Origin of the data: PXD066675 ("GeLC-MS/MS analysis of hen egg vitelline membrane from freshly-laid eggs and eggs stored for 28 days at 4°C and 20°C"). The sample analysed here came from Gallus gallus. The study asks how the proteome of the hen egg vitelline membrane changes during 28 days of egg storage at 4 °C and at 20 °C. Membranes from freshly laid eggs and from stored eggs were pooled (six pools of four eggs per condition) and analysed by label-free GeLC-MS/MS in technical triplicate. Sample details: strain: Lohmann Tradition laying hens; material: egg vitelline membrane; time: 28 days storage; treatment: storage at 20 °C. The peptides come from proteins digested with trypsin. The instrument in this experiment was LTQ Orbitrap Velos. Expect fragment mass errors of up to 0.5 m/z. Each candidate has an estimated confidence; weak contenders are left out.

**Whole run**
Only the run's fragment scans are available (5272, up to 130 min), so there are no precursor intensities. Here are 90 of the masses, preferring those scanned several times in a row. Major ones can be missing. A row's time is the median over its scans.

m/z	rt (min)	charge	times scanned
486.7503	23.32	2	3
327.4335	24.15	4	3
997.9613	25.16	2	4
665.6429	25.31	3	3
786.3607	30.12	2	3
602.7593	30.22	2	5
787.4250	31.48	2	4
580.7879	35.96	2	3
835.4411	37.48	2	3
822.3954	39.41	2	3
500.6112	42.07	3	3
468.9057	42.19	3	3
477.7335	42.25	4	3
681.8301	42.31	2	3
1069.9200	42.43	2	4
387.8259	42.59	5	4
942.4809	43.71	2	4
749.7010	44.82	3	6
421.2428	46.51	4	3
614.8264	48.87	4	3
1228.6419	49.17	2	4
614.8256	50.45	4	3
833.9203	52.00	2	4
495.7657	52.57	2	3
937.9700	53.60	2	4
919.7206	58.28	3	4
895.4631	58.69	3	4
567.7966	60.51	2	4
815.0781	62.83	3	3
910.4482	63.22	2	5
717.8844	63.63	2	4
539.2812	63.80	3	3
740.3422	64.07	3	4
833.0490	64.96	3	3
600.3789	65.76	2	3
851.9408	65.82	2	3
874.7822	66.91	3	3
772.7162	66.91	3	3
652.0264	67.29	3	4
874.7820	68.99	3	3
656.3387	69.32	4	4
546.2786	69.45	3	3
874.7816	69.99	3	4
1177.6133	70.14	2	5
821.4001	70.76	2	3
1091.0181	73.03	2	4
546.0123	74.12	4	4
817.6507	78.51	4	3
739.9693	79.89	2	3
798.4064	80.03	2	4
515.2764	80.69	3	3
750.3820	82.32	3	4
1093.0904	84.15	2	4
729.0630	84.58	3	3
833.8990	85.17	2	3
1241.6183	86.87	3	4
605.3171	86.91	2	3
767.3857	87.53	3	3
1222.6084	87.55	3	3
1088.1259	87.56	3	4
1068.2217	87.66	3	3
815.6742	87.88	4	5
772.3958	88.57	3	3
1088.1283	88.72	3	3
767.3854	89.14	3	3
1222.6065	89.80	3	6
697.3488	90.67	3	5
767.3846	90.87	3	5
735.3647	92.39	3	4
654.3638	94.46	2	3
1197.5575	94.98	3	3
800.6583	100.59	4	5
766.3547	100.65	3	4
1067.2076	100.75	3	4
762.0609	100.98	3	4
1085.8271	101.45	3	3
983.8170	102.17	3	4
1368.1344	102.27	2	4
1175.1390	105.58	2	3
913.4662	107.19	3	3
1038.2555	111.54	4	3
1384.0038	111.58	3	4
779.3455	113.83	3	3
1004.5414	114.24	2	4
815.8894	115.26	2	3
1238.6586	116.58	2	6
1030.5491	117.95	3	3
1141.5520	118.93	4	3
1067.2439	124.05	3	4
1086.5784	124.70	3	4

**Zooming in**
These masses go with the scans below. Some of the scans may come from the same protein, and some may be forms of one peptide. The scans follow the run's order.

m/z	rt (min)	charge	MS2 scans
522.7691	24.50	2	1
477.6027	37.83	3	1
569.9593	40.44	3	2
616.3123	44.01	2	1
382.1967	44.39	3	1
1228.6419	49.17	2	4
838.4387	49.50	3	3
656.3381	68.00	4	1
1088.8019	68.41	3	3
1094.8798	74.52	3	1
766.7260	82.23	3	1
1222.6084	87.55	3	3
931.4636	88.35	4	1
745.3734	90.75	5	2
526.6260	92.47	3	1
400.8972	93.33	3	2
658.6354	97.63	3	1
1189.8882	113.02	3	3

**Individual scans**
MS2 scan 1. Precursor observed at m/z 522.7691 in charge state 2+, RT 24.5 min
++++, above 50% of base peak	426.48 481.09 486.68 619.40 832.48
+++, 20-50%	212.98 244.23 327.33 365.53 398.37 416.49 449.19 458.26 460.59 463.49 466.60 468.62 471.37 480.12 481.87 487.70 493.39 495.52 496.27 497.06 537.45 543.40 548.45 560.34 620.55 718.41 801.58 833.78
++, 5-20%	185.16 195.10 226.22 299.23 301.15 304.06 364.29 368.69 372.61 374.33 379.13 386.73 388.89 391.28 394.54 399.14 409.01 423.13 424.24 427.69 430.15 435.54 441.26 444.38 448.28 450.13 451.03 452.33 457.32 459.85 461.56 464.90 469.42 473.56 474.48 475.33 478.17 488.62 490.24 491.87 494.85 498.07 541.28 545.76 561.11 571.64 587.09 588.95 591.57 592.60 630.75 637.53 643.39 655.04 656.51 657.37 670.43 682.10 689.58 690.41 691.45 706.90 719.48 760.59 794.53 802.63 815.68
Assigned peaks: 548.45 y4, 619.40 y5 +A, 718.41 y6 +V, 832.48 y7 +N, 327.33 b3 +LVN, 426.48 b4 +V, 299.23 a3, 620.55 y5 isotope, 719.48 y6 isotope
Plausible peptides:
- LVNVAEDER [highly likely]
Source protein: Cartilage acidic protein 1 (CRTAC1, A0A8V0ZUR4)

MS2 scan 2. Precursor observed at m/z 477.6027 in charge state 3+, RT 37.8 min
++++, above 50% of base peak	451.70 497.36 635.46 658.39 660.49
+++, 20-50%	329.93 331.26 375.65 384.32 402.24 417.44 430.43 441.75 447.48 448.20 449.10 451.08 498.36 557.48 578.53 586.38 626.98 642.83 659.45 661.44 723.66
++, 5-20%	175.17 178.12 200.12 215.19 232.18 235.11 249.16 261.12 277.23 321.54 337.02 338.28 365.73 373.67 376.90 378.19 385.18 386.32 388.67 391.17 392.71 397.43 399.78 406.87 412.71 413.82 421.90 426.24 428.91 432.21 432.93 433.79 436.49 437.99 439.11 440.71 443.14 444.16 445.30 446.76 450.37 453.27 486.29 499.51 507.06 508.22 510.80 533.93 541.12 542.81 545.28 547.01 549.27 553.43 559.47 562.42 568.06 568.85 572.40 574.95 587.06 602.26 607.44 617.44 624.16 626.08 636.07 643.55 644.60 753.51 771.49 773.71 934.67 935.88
Assigned peaks: 658.39 y5, 329.93 y5^2+, 771.49 y6 +I, 384.32 b3 +RNL, 497.36 b4 +I, 660.49 b5 +Y, 437.99 b7^2+ +IT, 586.38 b9^2+ +C(+57.02)H, 498.36 b4 isotope, 659.45 y5 isotope, 661.44 b5 isotope
Plausible peptides:
- RNLIYITC(+57.02)HLK [almost certain]
Source protein: Zona pellucida sperm-binding protein 3 (ZP3, P79762)

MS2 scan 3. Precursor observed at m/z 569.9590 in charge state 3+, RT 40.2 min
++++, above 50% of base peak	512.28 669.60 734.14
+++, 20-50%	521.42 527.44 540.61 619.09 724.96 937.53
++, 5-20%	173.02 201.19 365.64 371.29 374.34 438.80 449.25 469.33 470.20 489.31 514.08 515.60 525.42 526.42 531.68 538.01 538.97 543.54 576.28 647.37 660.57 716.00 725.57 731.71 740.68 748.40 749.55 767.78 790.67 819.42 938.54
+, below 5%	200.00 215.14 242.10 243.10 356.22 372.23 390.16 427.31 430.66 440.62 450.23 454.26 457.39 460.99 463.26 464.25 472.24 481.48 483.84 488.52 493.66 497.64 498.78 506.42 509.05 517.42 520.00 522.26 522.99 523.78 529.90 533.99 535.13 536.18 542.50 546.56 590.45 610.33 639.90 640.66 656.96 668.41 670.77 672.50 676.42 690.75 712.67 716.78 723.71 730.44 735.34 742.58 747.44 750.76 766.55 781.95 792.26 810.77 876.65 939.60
Assigned peaks: 374.34 y3 +QAR, 489.31 y4 +D, 576.28 y5 +S, 647.37 y6 +A, 748.40 y7 +T, 876.65 y8 +K, 512.28 y9^2+ +F, 619.09 y11^2+ +VN, 669.60 y12^2+ +T, 734.14 y13^2+ +E, 790.67 y14^2+ +L, 527.44 y14^3+, 242.10 b3 +AGL, 371.29 b4 +E, 767.78 b15^2+, 660.57 y12-18^2+, 724.96 y13-18^2+, 521.42 y14-18^3+, 372.23 b4 isotope
Plausible peptides:
- AGLETVNFKTASDQAR [almost certain]
Source protein: Ovalbumin-related protein X (SERPINB14C) (OVALX, A0A8V0YAS0)

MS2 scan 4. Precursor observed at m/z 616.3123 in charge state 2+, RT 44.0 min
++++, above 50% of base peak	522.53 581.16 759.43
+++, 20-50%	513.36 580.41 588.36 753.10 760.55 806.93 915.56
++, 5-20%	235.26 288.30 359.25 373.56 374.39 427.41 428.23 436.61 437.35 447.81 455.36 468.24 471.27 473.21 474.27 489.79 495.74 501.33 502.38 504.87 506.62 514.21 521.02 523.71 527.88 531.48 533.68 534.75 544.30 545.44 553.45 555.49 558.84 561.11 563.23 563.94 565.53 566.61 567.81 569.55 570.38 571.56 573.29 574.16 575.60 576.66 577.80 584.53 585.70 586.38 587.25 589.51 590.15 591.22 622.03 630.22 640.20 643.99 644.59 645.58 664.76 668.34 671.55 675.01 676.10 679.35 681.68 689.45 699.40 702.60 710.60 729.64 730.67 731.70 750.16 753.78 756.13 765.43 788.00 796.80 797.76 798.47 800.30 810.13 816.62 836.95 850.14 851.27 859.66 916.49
Assigned peaks: 288.30 y2 +LR, 474.27 y3 +W, 588.36 y4 +N, 759.43 y6 +GN, 915.56 y8 +GV, 522.53 y9^2+ +Q, 473.21 b5, 570.38 y4-18, 760.55 y6 isotope, 916.49 y8 isotope
Plausible peptides:
- STQGVGNNWLR [almost certain]
Source protein: Cartilage acidic protein 1 (CRTAC1, A0A8V0ZUR4)

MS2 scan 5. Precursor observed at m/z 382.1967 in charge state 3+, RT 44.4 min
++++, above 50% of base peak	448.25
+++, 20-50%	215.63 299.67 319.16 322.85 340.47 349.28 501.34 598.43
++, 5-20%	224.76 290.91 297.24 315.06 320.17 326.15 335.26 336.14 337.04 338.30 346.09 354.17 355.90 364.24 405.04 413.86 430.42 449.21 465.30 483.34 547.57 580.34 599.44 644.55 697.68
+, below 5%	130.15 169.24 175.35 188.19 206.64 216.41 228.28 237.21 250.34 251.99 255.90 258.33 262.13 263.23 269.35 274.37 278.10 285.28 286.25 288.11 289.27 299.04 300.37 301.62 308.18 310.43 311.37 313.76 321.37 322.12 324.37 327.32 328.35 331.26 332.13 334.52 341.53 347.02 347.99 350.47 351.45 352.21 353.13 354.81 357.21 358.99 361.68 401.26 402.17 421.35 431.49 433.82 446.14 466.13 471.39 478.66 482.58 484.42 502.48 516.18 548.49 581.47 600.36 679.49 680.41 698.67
Assigned peaks: 262.13 y2 +SR, 319.16 y3 +G, 448.25 y4 +E, 224.76 y4^2+, 322.85 y6^2+ +PV, 465.30 y8^2+ +WV, 402.17 b3 +NTW, 501.34 b4 +V, 598.43 b5 +P, 299.67 b5^2+, 349.28 b6^2+ +V, 413.86 b7^2+ +E, 580.34 b5-18, 290.91 b5-18^2+, 340.47 b6-18^2+, 405.04 b7-18^2+, 449.21 y4 isotope, 502.48 b4 isotope, 581.47 b5-18 isotope, 599.44 b5 isotope
Plausible peptides:
- NTWVPVEGSR [almost certain]
Source protein: Zona pellucida sperm-binding protein 3 (ZP3, P79762)

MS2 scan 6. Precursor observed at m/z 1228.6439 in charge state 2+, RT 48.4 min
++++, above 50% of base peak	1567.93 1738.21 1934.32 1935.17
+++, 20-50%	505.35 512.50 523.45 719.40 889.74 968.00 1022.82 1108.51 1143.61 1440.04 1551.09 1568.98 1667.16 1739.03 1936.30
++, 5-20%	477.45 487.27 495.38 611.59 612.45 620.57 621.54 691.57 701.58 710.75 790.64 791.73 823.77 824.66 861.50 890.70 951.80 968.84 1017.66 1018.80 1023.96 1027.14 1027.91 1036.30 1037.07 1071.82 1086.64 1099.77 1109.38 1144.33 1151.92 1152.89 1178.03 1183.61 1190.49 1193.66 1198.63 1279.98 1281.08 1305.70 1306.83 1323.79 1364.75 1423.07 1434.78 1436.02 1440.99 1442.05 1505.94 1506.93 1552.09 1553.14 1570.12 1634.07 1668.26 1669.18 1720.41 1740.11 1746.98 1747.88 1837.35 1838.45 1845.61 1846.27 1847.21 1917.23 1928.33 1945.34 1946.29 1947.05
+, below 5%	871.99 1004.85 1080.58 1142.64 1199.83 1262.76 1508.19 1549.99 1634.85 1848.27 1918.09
Assigned peaks: 512.50 y4, 611.59 y5 +V, 710.75 y6 +V, 823.77 y7 +L, 951.80 y8 +Q, 1022.82 y9 +A, 1151.92 y10 +E, 1279.98 y11 +Q, 1440.04 y12 +C(+57.02), 1567.93 y13 +Q, 1667.16 y14 +V, 1738.21 y15 +A, 1837.35 y16 +V, 1934.32 y17 +P, 968.00 y17^2+, 1036.30 y18^2+ +H, 1108.51 y20^2+ +GS, 523.45 b6, 620.57 b7 +P, 719.40 b8 +V, 790.64 b9 +A, 889.74 b10 +V, 1017.66 b11 +Q, 1178.03 b12 +C(+57.02), 1305.70 b13 +Q, 1434.78 b14 +E, 1505.94 b15 +A, 1634.07 b16 +Q, 1746.98 b17 +L, 1846.27 b18 +V, 1945.34 b19 +V, 1004.85 y9-18, 1423.07 y12-17, 1549.99 y13-18, 1551.09 y13-17, 505.35 b6-18, 701.58 b8-18, 1928.33 b19-17, 691.57 a8, 495.38 a6 or y4-17, 1917.23 y17-17 or a19, 612.45 y5 isotope, 791.73 b9 isotope, 824.66 y7 isotope, 890.70 b10 isotope, 1023.96 y9 isotope, 1152.89 y10 isotope, 1281.08 y11 isotope, 1440.99 y12 isotope, 1552.09 y13-17 isotope, 1568.98 y13 isotope, 1668.26 y14 isotope, 1739.03 y15 isotope, 1747.88 b17 isotope, 1838.45 y16 isotope, 1847.21 b18 isotope, 1935.17 y17 isotope, 1946.29 b19 isotope
Plausible peptides:
- AVAGSHPVAVQC(+57.02)QEAQLVVTVHR [almost certain]
Source protein: Zona pellucida sperm-binding protein 3 (ZP3, P79762)

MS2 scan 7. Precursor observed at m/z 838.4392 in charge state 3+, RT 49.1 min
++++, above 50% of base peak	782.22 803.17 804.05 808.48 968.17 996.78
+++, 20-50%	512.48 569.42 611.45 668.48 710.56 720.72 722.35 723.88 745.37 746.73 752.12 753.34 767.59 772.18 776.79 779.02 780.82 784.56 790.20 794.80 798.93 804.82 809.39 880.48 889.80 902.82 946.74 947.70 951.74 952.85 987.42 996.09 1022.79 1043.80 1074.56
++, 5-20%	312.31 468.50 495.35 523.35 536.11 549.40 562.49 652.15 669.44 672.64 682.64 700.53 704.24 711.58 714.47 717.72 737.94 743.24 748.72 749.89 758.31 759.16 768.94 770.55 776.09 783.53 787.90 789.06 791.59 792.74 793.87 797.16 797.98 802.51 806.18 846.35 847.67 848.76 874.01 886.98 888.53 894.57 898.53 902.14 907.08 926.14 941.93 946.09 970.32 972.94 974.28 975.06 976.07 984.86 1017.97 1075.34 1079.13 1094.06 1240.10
Assigned peaks: 569.42 y4, 668.48 y5 +V, 767.59 y6 +V, 880.48 y7 +L, 996.09 y17^2+, 523.35 b6, 874.01 b17^2+, 972.94 b19^2+ +VV
Plausible peptides:
- AVAGSHPVAVQC(+57.02)QEAQLVVTVH(+57.02)R [less likely]
- AVAGSHPVAVQC(+57.02)QE(+57.02)AQLVVTVHR [less likely]
Source protein: Zona pellucida sperm-binding protein 3 (ZP3, P79762), if the peptide is right

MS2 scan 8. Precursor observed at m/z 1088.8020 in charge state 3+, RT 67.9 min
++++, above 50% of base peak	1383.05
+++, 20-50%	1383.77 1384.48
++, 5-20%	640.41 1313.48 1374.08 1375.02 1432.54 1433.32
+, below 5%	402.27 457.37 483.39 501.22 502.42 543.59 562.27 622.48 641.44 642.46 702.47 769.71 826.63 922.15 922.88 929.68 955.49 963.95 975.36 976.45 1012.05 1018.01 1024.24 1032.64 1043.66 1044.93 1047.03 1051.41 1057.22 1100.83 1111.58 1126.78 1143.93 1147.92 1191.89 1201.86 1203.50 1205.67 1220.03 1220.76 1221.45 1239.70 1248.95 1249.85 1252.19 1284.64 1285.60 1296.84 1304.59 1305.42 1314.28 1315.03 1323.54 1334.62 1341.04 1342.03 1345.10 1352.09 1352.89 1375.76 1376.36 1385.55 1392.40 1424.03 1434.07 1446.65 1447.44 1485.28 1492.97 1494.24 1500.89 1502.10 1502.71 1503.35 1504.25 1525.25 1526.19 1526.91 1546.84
Against scan 5, this peptide measures about 2119.82 Da heavier. Shared peaks include scan 5's b3 and b4. Shifted by that mass, divided by the ion's charge: scan 5's y4^2+ to 1284.64 (y22^2+ here), y6^2+ to 1383.05 (y24^2+ here), y8^2+ to 1525.25 (y26^2+ here).
Assigned peaks: 640.41 y6, 929.68 y8 +C(+57.02)E, 1043.66 y9 +N, 1220.03 y21^2+, 1284.64 y22^2+ +E, 1383.05 y24^2+ +PV, 1432.54 y25^2+ +V, 1525.25 y26^2+ +W, 402.27 b3 +NTW, 501.22 b4 +V, 1313.48 b22^2+ or y12-17, 641.44 y6 isotope
Plausible peptides:
- NTWVPVEGSRDVC(+57.02)NC(+57.02)C(+57.02)ETGNC(+57.02)EPPALSR [almost certain]
Source protein: Zona pellucida sperm-binding protein 3 (ZP3, P79762)

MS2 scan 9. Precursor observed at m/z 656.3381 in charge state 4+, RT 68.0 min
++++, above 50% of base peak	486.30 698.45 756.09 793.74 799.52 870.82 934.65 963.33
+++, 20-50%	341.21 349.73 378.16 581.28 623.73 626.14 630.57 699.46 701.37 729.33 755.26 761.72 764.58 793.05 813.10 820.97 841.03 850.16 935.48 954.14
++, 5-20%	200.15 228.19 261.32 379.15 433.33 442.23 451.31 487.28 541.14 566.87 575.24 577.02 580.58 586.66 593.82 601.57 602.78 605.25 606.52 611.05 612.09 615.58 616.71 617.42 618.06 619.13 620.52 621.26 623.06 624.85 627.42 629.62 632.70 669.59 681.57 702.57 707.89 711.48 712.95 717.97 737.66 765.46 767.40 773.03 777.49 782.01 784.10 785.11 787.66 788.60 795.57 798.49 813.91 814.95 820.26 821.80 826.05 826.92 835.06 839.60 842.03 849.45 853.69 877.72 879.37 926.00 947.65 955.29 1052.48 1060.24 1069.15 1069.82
Assigned peaks: 261.32 y2 +NK, 486.30 y4 +PQ, 698.45 y6 +PD, 349.73 y6^2+, 755.26 y7 +G, 761.72 y20^3+, 799.52 y21^3+ +I, 228.19 b2 +NL, 341.21 b3 +I, 617.42 b5 +YI, 729.33 b12^2+, 777.49 b13^2+ +P, 813.10 b14^2+ +A, 870.82 b15^2+ +D, 934.65 b16^2+ +Q, 623.73 b16^3+, 963.33 b17^2+ +G, 1069.15 b19^2+ +PD, 1052.48 y10-17, 200.15 a2, 669.59 b11-18^2+ or y18^3+, 487.28 y4 isotope, 699.46 y6 isotope
Plausible peptides:
- NLIYITC(+57.02)HLKVTPADQGPDPQNK [almost certain]
Source protein: Zona pellucida sperm-binding protein 3 (ZP3, P79762)

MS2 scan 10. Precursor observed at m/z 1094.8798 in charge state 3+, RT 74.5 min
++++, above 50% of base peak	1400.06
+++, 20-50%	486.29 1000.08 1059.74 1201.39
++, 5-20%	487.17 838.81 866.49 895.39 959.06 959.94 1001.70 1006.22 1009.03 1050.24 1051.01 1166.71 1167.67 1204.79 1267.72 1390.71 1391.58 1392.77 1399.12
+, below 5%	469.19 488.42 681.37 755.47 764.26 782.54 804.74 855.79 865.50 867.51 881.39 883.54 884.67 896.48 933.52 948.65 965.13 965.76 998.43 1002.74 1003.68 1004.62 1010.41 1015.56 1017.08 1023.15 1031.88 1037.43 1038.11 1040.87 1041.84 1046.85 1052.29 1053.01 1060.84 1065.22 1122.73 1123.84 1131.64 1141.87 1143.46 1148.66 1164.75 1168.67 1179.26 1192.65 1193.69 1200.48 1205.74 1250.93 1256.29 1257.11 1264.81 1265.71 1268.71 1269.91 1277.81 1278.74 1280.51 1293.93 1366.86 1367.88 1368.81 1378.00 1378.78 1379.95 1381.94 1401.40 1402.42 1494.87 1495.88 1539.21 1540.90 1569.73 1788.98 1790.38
Relative to scan 9, this peptide measures about 660.29 Da heavier. Recurring here: scan 9's y4 and y7. Moved by the same mass, divided by the ion's charge: that scan's b3 to 1001.70 (b9 here), b5 to 1277.81 (b11 here), b16^2+ to 1264.81 (b22^2+ here).
Assigned peaks: 486.29 y4, 755.47 y7 +GPD, 883.54 y8 +Q, 1166.71 y11 +PAD, 1267.72 y12 +T, 1366.86 y13 +V, 1494.87 y14 +K, 1001.70 b9, 1164.75 b10 +Y, 1277.81 b11 +I, 1378.78 b12 +T, 838.81 b14^2+ +C(+57.02)H, 1788.98 b15 +L, 1264.81 b22^2+, 865.50 y8-18, 866.49 y8-17, 1148.66 y11-18, 487.17 y4 isotope, 867.51 y8-17 isotope, 884.67 y8 isotope, 1002.74 b9 isotope, 1167.67 y11 isotope, 1268.71 y12 isotope, 1278.74 b11 isotope, 1367.88 y13 isotope, 1379.95 b12 isotope, 1495.88 y14 isotope
Plausible peptides:
- FAGDNRNLIYITC(+57.02)HLKVTPADQGPDPQNK [almost certain]
Source protein: Zona pellucida sperm-binding protein 3 (ZP3, P79762)

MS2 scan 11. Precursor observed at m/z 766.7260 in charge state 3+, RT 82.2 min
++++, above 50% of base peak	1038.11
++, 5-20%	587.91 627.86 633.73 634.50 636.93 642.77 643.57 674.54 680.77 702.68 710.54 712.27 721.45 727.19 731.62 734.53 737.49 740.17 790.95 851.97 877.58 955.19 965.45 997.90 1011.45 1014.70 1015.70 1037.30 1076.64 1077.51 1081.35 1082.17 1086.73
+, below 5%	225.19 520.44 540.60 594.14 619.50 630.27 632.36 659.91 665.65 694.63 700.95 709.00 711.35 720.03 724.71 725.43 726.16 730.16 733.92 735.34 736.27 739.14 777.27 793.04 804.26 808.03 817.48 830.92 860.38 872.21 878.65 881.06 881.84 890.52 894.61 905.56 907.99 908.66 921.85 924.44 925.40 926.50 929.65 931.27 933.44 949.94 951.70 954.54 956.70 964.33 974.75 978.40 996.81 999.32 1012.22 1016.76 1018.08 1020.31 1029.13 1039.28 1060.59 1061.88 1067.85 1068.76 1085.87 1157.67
Assigned peaks: 520.44 y4, 877.58 y7 +PFL, 1014.70 y8 +H, 1081.35 y18^2+, 721.45 y18^3+, 225.19 b2 +HS, 680.77 b17^3+, 633.73 b11-18^2+ or y5, 642.77 b11^2+ or b16^3+, 702.68 b12-18^2+ or b12-17^2+, 1015.70 y8 isotope
Plausible peptides:
- HSPESEQFRADHPFLFLIK [almost certain]
Source protein: Ovalbumin-related protein X (SERPINB14C) (OVALX, A0A8V0YAS0)

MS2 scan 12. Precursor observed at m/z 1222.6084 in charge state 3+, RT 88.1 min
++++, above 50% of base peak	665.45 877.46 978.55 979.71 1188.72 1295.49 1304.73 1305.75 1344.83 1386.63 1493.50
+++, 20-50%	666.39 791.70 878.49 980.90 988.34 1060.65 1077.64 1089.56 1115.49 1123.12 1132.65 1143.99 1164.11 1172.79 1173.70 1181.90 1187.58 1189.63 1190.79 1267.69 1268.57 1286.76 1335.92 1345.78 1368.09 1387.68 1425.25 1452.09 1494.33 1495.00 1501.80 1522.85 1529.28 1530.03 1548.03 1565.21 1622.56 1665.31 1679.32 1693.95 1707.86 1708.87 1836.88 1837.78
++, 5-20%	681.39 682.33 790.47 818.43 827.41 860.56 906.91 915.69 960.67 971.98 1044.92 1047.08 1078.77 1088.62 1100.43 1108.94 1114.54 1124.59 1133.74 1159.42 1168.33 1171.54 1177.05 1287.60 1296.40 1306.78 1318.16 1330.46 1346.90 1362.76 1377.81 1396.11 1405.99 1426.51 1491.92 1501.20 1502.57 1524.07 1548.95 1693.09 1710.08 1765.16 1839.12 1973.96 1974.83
Assigned peaks: 665.45 y5, 877.46 y7 +PD, 978.55 y8 +T, 1077.64 y9 +V, 1304.73 y11 +VQ, 1548.03 y14 +GSV, 1707.86 y15 +C(+57.02), 1836.88 y16 +E, 1973.96 y17 +H, 1143.99 y21^2+, 1267.69 y23^2+ +TF, 1493.50 y27^2+, 1765.16 y33^2+, 681.39 b7, 818.43 b8 +H, 1132.65 b11 +NTV, 1522.85 b15, 915.69 b18^2+ +GLH, 1088.62 b21^2+ +EC(+57.02)G, 1181.90 b23^2+ +SV, 1295.49 b25^2+ +VQ, 1344.83 b26^2+ +V, 1501.20 b29^2+ +TPD, 1665.31 b32^2+ +TLI, 1114.54 b11-18, 1123.12 b22-18^2+, 1172.79 b23-18^2+, 790.47 b16^2+ or a8, 1286.76 y11-18 or b25-17^2+, 666.39 y5 isotope, 878.49 y7 isotope, 1078.77 y9 isotope, 1133.74 b11 isotope, 1305.75 y11 isotope, 1548.95 y14 isotope, 1708.87 y15 isotope, 1837.78 y16 isotope, 1974.83 y17 isotope
Plausible peptides:
- HSSLNAAHNTVTFAAGLHEC(+57.02)GSVVQVTPDTLIYR [almost certain]
Source protein: Zona pellucida sperm-binding protein 3 (ZP3, P79762)

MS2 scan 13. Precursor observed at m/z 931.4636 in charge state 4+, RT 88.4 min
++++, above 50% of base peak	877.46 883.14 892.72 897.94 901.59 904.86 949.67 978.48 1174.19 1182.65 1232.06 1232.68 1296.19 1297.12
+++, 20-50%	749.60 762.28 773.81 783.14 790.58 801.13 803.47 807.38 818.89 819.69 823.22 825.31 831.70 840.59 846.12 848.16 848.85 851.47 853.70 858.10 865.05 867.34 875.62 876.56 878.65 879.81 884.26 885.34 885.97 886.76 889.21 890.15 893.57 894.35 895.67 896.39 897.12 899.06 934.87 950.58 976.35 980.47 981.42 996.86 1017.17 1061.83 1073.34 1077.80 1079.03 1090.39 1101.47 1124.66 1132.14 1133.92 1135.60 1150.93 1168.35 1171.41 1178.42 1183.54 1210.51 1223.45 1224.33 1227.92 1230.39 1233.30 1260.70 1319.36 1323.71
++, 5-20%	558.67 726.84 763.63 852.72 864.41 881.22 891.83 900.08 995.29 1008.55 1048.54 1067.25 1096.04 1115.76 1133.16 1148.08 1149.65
Assigned peaks: 877.46 y7, 978.48 y8 +T, 1077.80 y9 +V, 1090.39 b10, 790.58 b15^2+, 818.89 b16^2+ +G, 875.62 b17^2+ +L, 1008.55 b19^2+ +HE, 1210.51 b23^2+, 1323.71 b25^2+ +VQ, 949.67 b27^3+ +VT, 878.65 y7 isotope
Plausible peptides:
- HSSLNAAH(+57.02)NTVTFAAGLHEC(+57.02)GSVVQVTPDTLIYR [less likely]
- H(+57.02)SSLNAAHNTVTFAAGLHEC(+57.02)GSVVQVTPDTLIYR [less likely]
- HSSLNAAHNTVTFAAGLH(+57.02)EC(+57.02)GSVVQVTPDTLIYR [less likely]
Source protein: Zona pellucida sperm-binding protein 3 (ZP3, P79762), if the peptide is right

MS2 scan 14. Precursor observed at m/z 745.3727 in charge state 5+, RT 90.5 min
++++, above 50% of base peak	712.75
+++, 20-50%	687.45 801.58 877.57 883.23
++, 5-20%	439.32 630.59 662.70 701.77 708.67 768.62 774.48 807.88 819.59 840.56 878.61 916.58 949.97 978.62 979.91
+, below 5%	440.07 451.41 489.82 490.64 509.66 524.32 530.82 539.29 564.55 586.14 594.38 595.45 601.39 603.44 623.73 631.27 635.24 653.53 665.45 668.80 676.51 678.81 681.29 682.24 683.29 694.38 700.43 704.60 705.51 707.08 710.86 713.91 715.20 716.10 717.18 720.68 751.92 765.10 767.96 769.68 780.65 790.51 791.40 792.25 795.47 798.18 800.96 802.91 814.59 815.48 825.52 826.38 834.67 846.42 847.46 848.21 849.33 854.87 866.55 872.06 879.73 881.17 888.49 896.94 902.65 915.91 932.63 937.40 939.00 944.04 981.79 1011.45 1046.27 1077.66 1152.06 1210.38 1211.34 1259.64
Assigned peaks: none
Plausible peptides: none found

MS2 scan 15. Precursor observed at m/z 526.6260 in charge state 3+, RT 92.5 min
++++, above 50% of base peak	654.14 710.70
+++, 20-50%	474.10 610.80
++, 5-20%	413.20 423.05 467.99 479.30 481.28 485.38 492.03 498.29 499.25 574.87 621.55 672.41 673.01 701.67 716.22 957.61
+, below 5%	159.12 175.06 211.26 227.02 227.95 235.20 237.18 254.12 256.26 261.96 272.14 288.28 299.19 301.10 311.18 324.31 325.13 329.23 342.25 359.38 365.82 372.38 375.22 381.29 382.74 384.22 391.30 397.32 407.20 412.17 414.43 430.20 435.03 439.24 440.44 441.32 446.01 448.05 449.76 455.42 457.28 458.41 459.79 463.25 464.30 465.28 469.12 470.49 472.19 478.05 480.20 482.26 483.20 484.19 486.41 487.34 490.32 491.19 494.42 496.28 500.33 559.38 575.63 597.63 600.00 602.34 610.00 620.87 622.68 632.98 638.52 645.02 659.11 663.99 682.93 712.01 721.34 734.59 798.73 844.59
Assigned peaks: 175.06 y1 +R, 375.22 y3 +SL, 446.01 y7^2+, 574.87 y9^2+ +EE, 610.80 y10^2+ +A, 654.14 y11^2+ +S, 710.70 y12^2+ +L, 474.10 y12^3+, 159.12 b2 +SA, 272.14 b3 +L, 430.20 b5 +SA, 423.05 b8^2+ +EER, 957.61 b9 +L, 479.30 b9^2+, 412.17 b5-18
Plausible peptides:
- SALSAEERLVFSLR [highly likely]
Source protein: Zona pellucida sperm-binding protein 3 (ZP3, P79762)

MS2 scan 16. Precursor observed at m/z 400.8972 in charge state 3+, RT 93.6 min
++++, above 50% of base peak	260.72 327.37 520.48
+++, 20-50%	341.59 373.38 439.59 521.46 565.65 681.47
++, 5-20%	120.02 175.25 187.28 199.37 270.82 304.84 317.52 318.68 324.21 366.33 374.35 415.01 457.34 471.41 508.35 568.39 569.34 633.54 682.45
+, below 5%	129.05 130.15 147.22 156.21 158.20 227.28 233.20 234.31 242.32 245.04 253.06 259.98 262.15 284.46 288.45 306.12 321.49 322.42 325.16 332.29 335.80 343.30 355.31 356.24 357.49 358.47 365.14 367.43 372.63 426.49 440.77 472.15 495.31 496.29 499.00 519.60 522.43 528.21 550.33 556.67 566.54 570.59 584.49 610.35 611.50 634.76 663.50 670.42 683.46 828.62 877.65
Assigned peaks: 147.22 y1 +K, 373.38 y3 +LI, 520.48 y4 +F, 260.72 y4^2+, 633.54 y5 +L, 317.52 y5^2+, 439.59 y7^2+ +PF, 565.65 y9^2+ +DH, 324.21 b3 +ADH, 568.39 b5 +PF, 681.47 b6 +L, 341.59 b6^2+, 828.62 b7 +F, 415.01 b7^2+, 471.41 b8^2+ +L, 242.32 y2-18, 332.29 b6-18^2+, 374.35 y3 isotope, 521.46 y4 isotope, 569.34 b5 isotope, 682.45 b6 isotope
Plausible peptides:
- ADHPFLFLIK [almost certain]
Source protein: Ovalbumin-related protein X (SERPINB14C) (OVALX, A0A8V0YAS0)

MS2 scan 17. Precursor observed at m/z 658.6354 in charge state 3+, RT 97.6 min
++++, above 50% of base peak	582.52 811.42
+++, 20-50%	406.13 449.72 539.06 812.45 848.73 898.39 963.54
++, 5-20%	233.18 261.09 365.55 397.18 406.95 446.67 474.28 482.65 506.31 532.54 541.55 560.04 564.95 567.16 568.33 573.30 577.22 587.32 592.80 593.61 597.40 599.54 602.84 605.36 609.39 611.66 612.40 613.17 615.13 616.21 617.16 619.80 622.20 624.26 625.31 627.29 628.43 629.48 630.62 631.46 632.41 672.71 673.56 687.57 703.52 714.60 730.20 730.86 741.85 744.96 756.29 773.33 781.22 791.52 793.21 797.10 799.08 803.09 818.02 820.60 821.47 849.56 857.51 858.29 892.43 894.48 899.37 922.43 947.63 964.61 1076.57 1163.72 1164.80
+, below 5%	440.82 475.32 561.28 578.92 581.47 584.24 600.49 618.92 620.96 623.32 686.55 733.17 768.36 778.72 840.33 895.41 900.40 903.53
Assigned peaks: 811.42 y8, 406.13 y8^2+, 898.39 y9 +S, 449.72 y9^2+, 506.31 y10^2+ +L, 577.22 y12^2+ +AA, 627.29 y13^2+ +V, 857.51 y17^2+, 261.09 b2 +LF, 821.47 b7, 892.43 b8 +A, 963.54 b9 +A, 1076.57 b10 +L, 539.06 b10^2+, 1163.72 b11 +S, 582.52 b11^2+, 799.08 y16-18^2+, 573.30 b11-18^2+, 233.18 a2, 812.45 y8 isotope, 899.37 y9 isotope, 964.61 b9 isotope
Plausible peptides:
- LFVDSC(+57.02)VAALSPDGDSSPH [almost certain]
Source protein: Zona pellucida sperm-binding protein 3 (ZP3, P79762)

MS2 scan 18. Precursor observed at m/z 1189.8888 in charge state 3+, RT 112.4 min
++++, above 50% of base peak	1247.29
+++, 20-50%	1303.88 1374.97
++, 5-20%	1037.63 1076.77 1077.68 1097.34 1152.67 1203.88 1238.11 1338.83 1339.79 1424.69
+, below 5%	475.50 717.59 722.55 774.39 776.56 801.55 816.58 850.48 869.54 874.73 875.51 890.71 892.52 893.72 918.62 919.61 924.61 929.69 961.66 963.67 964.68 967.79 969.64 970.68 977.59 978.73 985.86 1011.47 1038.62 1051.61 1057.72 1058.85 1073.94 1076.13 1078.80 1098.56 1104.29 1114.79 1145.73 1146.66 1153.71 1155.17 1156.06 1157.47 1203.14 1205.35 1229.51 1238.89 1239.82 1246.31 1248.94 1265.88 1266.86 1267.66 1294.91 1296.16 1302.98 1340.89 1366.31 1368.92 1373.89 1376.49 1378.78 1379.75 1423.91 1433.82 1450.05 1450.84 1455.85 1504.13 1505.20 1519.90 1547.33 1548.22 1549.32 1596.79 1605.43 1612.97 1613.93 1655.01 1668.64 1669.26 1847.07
Compared with scan 17, the neutral mass is about 1593.76 Da heavier. Recurring here: scan 17's b9 and b10. Shifted by that mass, divided by the ion's charge: that scan's y13^2+ to 1423.91 (y27^2+ here).
Assigned peaks: 1037.63 y9, 1152.67 y10 +D, 1265.88 y11 +I, 1378.78 y12 +I, 1011.47 y18^2+, 1097.34 y20^2+ +GD, 1338.83 y25^2+, 1423.91 y27^2+ +VA, 1504.13 y28^2+ +C(+57.02), 1547.33 y29^2+ +S, 963.67 b9, 1076.77 b10 +L, 1339.79 b25^2+, 964.68 b9 isotope, 1038.62 y9 isotope, 1153.71 y10 isotope, 1266.86 y11 isotope, 1379.75 y12 isotope
Plausible peptides:
- LFVDSC(+57.02)VAALSPDGDSSPHYAIIDFNGC(+57.02)LVDGR [almost certain]
Source protein: Zona pellucida sperm-binding protein 3 (ZP3, P79762)

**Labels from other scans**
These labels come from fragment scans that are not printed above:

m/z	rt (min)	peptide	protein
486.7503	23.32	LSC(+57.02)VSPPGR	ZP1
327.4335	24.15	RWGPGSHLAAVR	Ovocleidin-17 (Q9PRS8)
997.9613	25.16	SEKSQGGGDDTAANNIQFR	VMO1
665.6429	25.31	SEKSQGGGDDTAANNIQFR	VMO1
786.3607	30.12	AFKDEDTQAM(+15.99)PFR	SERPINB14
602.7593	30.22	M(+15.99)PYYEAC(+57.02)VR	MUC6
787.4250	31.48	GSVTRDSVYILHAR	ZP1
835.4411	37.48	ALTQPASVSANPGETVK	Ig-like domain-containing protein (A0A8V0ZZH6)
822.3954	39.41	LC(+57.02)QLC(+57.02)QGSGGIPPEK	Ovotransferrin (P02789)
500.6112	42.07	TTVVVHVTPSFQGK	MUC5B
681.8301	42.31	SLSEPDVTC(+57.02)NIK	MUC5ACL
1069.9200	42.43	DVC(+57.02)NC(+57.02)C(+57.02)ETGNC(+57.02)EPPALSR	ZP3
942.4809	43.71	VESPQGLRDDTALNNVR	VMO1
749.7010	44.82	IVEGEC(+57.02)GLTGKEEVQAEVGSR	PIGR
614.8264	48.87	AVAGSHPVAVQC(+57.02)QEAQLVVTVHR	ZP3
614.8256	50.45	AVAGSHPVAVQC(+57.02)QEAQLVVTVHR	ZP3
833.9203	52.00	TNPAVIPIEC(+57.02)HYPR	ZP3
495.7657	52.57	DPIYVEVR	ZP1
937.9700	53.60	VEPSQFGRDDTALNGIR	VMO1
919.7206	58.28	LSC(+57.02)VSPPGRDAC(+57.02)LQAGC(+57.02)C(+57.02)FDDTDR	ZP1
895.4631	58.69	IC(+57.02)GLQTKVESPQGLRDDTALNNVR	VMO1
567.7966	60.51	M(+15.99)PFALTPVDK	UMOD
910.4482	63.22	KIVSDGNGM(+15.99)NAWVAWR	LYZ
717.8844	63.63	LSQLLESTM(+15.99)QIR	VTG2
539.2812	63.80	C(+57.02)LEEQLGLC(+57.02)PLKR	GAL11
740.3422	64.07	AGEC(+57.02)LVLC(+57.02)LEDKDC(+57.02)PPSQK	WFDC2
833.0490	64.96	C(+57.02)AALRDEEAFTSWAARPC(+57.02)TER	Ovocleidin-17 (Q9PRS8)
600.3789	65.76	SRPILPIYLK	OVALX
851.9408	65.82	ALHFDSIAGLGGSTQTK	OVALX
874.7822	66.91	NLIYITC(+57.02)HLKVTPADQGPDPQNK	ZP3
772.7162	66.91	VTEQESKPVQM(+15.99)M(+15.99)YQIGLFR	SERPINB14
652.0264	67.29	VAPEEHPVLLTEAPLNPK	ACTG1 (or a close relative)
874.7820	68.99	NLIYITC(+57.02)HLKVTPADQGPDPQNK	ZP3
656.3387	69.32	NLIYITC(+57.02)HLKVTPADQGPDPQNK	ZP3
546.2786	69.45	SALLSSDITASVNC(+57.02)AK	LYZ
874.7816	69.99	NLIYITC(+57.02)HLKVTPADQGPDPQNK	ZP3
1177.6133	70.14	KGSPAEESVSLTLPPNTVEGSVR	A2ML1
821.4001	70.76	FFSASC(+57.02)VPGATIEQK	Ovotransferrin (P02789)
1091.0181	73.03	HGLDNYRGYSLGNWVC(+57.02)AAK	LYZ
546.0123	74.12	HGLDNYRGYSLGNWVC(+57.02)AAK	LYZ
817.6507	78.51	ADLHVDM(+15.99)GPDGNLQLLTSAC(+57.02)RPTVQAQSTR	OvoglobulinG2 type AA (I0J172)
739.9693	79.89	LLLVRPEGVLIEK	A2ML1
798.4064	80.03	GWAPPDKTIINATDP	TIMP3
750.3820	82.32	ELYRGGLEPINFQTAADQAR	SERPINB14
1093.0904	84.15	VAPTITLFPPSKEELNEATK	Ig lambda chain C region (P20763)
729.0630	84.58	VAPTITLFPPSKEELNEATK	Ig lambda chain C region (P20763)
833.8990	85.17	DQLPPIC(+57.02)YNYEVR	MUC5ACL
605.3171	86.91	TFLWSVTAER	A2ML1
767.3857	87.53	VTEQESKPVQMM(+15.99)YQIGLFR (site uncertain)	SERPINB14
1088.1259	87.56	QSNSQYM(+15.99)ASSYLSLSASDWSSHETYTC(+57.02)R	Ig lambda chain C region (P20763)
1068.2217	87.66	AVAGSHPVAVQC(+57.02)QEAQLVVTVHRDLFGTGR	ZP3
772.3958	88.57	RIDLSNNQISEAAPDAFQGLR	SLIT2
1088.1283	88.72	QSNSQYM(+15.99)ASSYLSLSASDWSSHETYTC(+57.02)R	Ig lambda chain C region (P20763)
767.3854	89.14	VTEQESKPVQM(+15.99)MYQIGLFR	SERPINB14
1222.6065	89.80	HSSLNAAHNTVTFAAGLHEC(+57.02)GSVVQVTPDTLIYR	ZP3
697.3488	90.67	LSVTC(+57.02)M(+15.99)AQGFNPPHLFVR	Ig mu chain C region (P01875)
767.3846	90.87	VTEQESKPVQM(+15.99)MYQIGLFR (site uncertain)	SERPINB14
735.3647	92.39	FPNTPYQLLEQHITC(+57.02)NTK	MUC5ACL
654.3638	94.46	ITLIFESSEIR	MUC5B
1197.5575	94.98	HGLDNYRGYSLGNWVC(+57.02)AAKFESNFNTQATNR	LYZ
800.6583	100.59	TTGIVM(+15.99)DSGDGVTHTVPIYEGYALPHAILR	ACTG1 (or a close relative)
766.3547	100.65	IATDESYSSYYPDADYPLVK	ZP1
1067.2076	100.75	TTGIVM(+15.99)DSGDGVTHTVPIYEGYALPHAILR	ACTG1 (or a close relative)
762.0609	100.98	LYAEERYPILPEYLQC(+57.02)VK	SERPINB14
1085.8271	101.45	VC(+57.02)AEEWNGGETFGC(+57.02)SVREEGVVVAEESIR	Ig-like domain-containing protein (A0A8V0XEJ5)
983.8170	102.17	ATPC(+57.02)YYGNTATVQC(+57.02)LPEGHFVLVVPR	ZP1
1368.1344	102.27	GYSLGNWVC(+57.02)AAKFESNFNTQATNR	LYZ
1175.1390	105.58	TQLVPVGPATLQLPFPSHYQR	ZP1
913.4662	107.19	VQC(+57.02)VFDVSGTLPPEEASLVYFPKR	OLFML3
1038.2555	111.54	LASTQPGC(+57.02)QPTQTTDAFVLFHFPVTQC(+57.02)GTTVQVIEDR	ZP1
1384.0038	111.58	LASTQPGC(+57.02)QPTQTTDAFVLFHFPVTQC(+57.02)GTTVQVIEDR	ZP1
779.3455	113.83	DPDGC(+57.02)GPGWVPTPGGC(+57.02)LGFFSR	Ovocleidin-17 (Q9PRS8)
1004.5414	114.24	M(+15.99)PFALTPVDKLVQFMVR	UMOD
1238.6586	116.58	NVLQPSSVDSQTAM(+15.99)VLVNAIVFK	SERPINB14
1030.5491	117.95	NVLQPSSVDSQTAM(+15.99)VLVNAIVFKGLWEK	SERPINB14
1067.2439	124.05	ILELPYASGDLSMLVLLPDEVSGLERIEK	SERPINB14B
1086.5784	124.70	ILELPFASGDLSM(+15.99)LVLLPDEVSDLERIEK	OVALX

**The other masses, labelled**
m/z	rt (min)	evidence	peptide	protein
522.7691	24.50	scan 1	LVNVAEDER	CRTAC1
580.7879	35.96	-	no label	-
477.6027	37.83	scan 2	RNLIYITC(+57.02)HLK	ZP3
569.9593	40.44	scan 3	AGLETVNFKTASDQAR	OVALX
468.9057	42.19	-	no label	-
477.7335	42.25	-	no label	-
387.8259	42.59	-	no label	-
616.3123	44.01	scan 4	STQGVGNNWLR	CRTAC1
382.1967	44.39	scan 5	NTWVPVEGSR	ZP3
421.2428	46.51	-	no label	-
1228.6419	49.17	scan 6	AVAGSHPVAVQC(+57.02)QEAQLVVTVHR	ZP3
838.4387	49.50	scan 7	AVAGSHPVAVQC(+57.02)QEAQLVVTVH(+57.02)R (only a guess)	ZP3, if the peptide is right
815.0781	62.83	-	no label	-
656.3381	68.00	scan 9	NLIYITC(+57.02)HLKVTPADQGPDPQNK	ZP3
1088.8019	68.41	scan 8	NTWVPVEGSRDVC(+57.02)NC(+57.02)C(+57.02)ETGNC(+57.02)EPPALSR	ZP3
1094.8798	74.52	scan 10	FAGDNRNLIYITC(+57.02)HLKVTPADQGPDPQNK	ZP3
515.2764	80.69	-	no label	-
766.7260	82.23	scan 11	HSPESEQFRADHPFLFLIK	OVALX
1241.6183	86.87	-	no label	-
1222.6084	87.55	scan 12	HSSLNAAHNTVTFAAGLHEC(+57.02)GSVVQVTPDTLIYR	ZP3
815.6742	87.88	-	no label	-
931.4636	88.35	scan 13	HSSLNAAH(+57.02)NTVTFAAGLHEC(+57.02)GSVVQVTPDTLIYR (only a guess)	ZP3, if the peptide is right
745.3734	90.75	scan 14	no label	-
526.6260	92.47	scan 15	SALSAEERLVFSLR	ZP3
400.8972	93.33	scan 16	ADHPFLFLIK	OVALX
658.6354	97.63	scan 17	LFVDSC(+57.02)VAALSPDGDSSPH	ZP3
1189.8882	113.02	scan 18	LFVDSC(+57.02)VAALSPDGDSSPHYAIIDFNGC(+57.02)LVDGR	ZP3
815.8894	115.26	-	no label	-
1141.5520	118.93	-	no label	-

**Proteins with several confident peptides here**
- Scans 1 and 4: 2 peptides of Cartilage acidic protein 1 (CRTAC1, A0A8V0ZUR4). These scans cover residues 101-109 and 444-454 of its 777 residues.
- Scans 2, 5, 6, 8, 9, 10, 12, 15, 17 and 18: 10 peptides of Zona pellucida sperm-binding protein 3 (ZP3, P79762). These scans cover residues 47-69, 92-125, 174-187, 224-256, 283-311 and 320-347 of its 437 residues. Scans 7 and 13 may belong here too.
- Scans 3, 11 and 16: 3 peptides of Ovalbumin-related protein X (SERPINB14C) (OVALX, A0A8V0YAS0). These scans cover residues 187-202 and 413-431 of its 447 residues.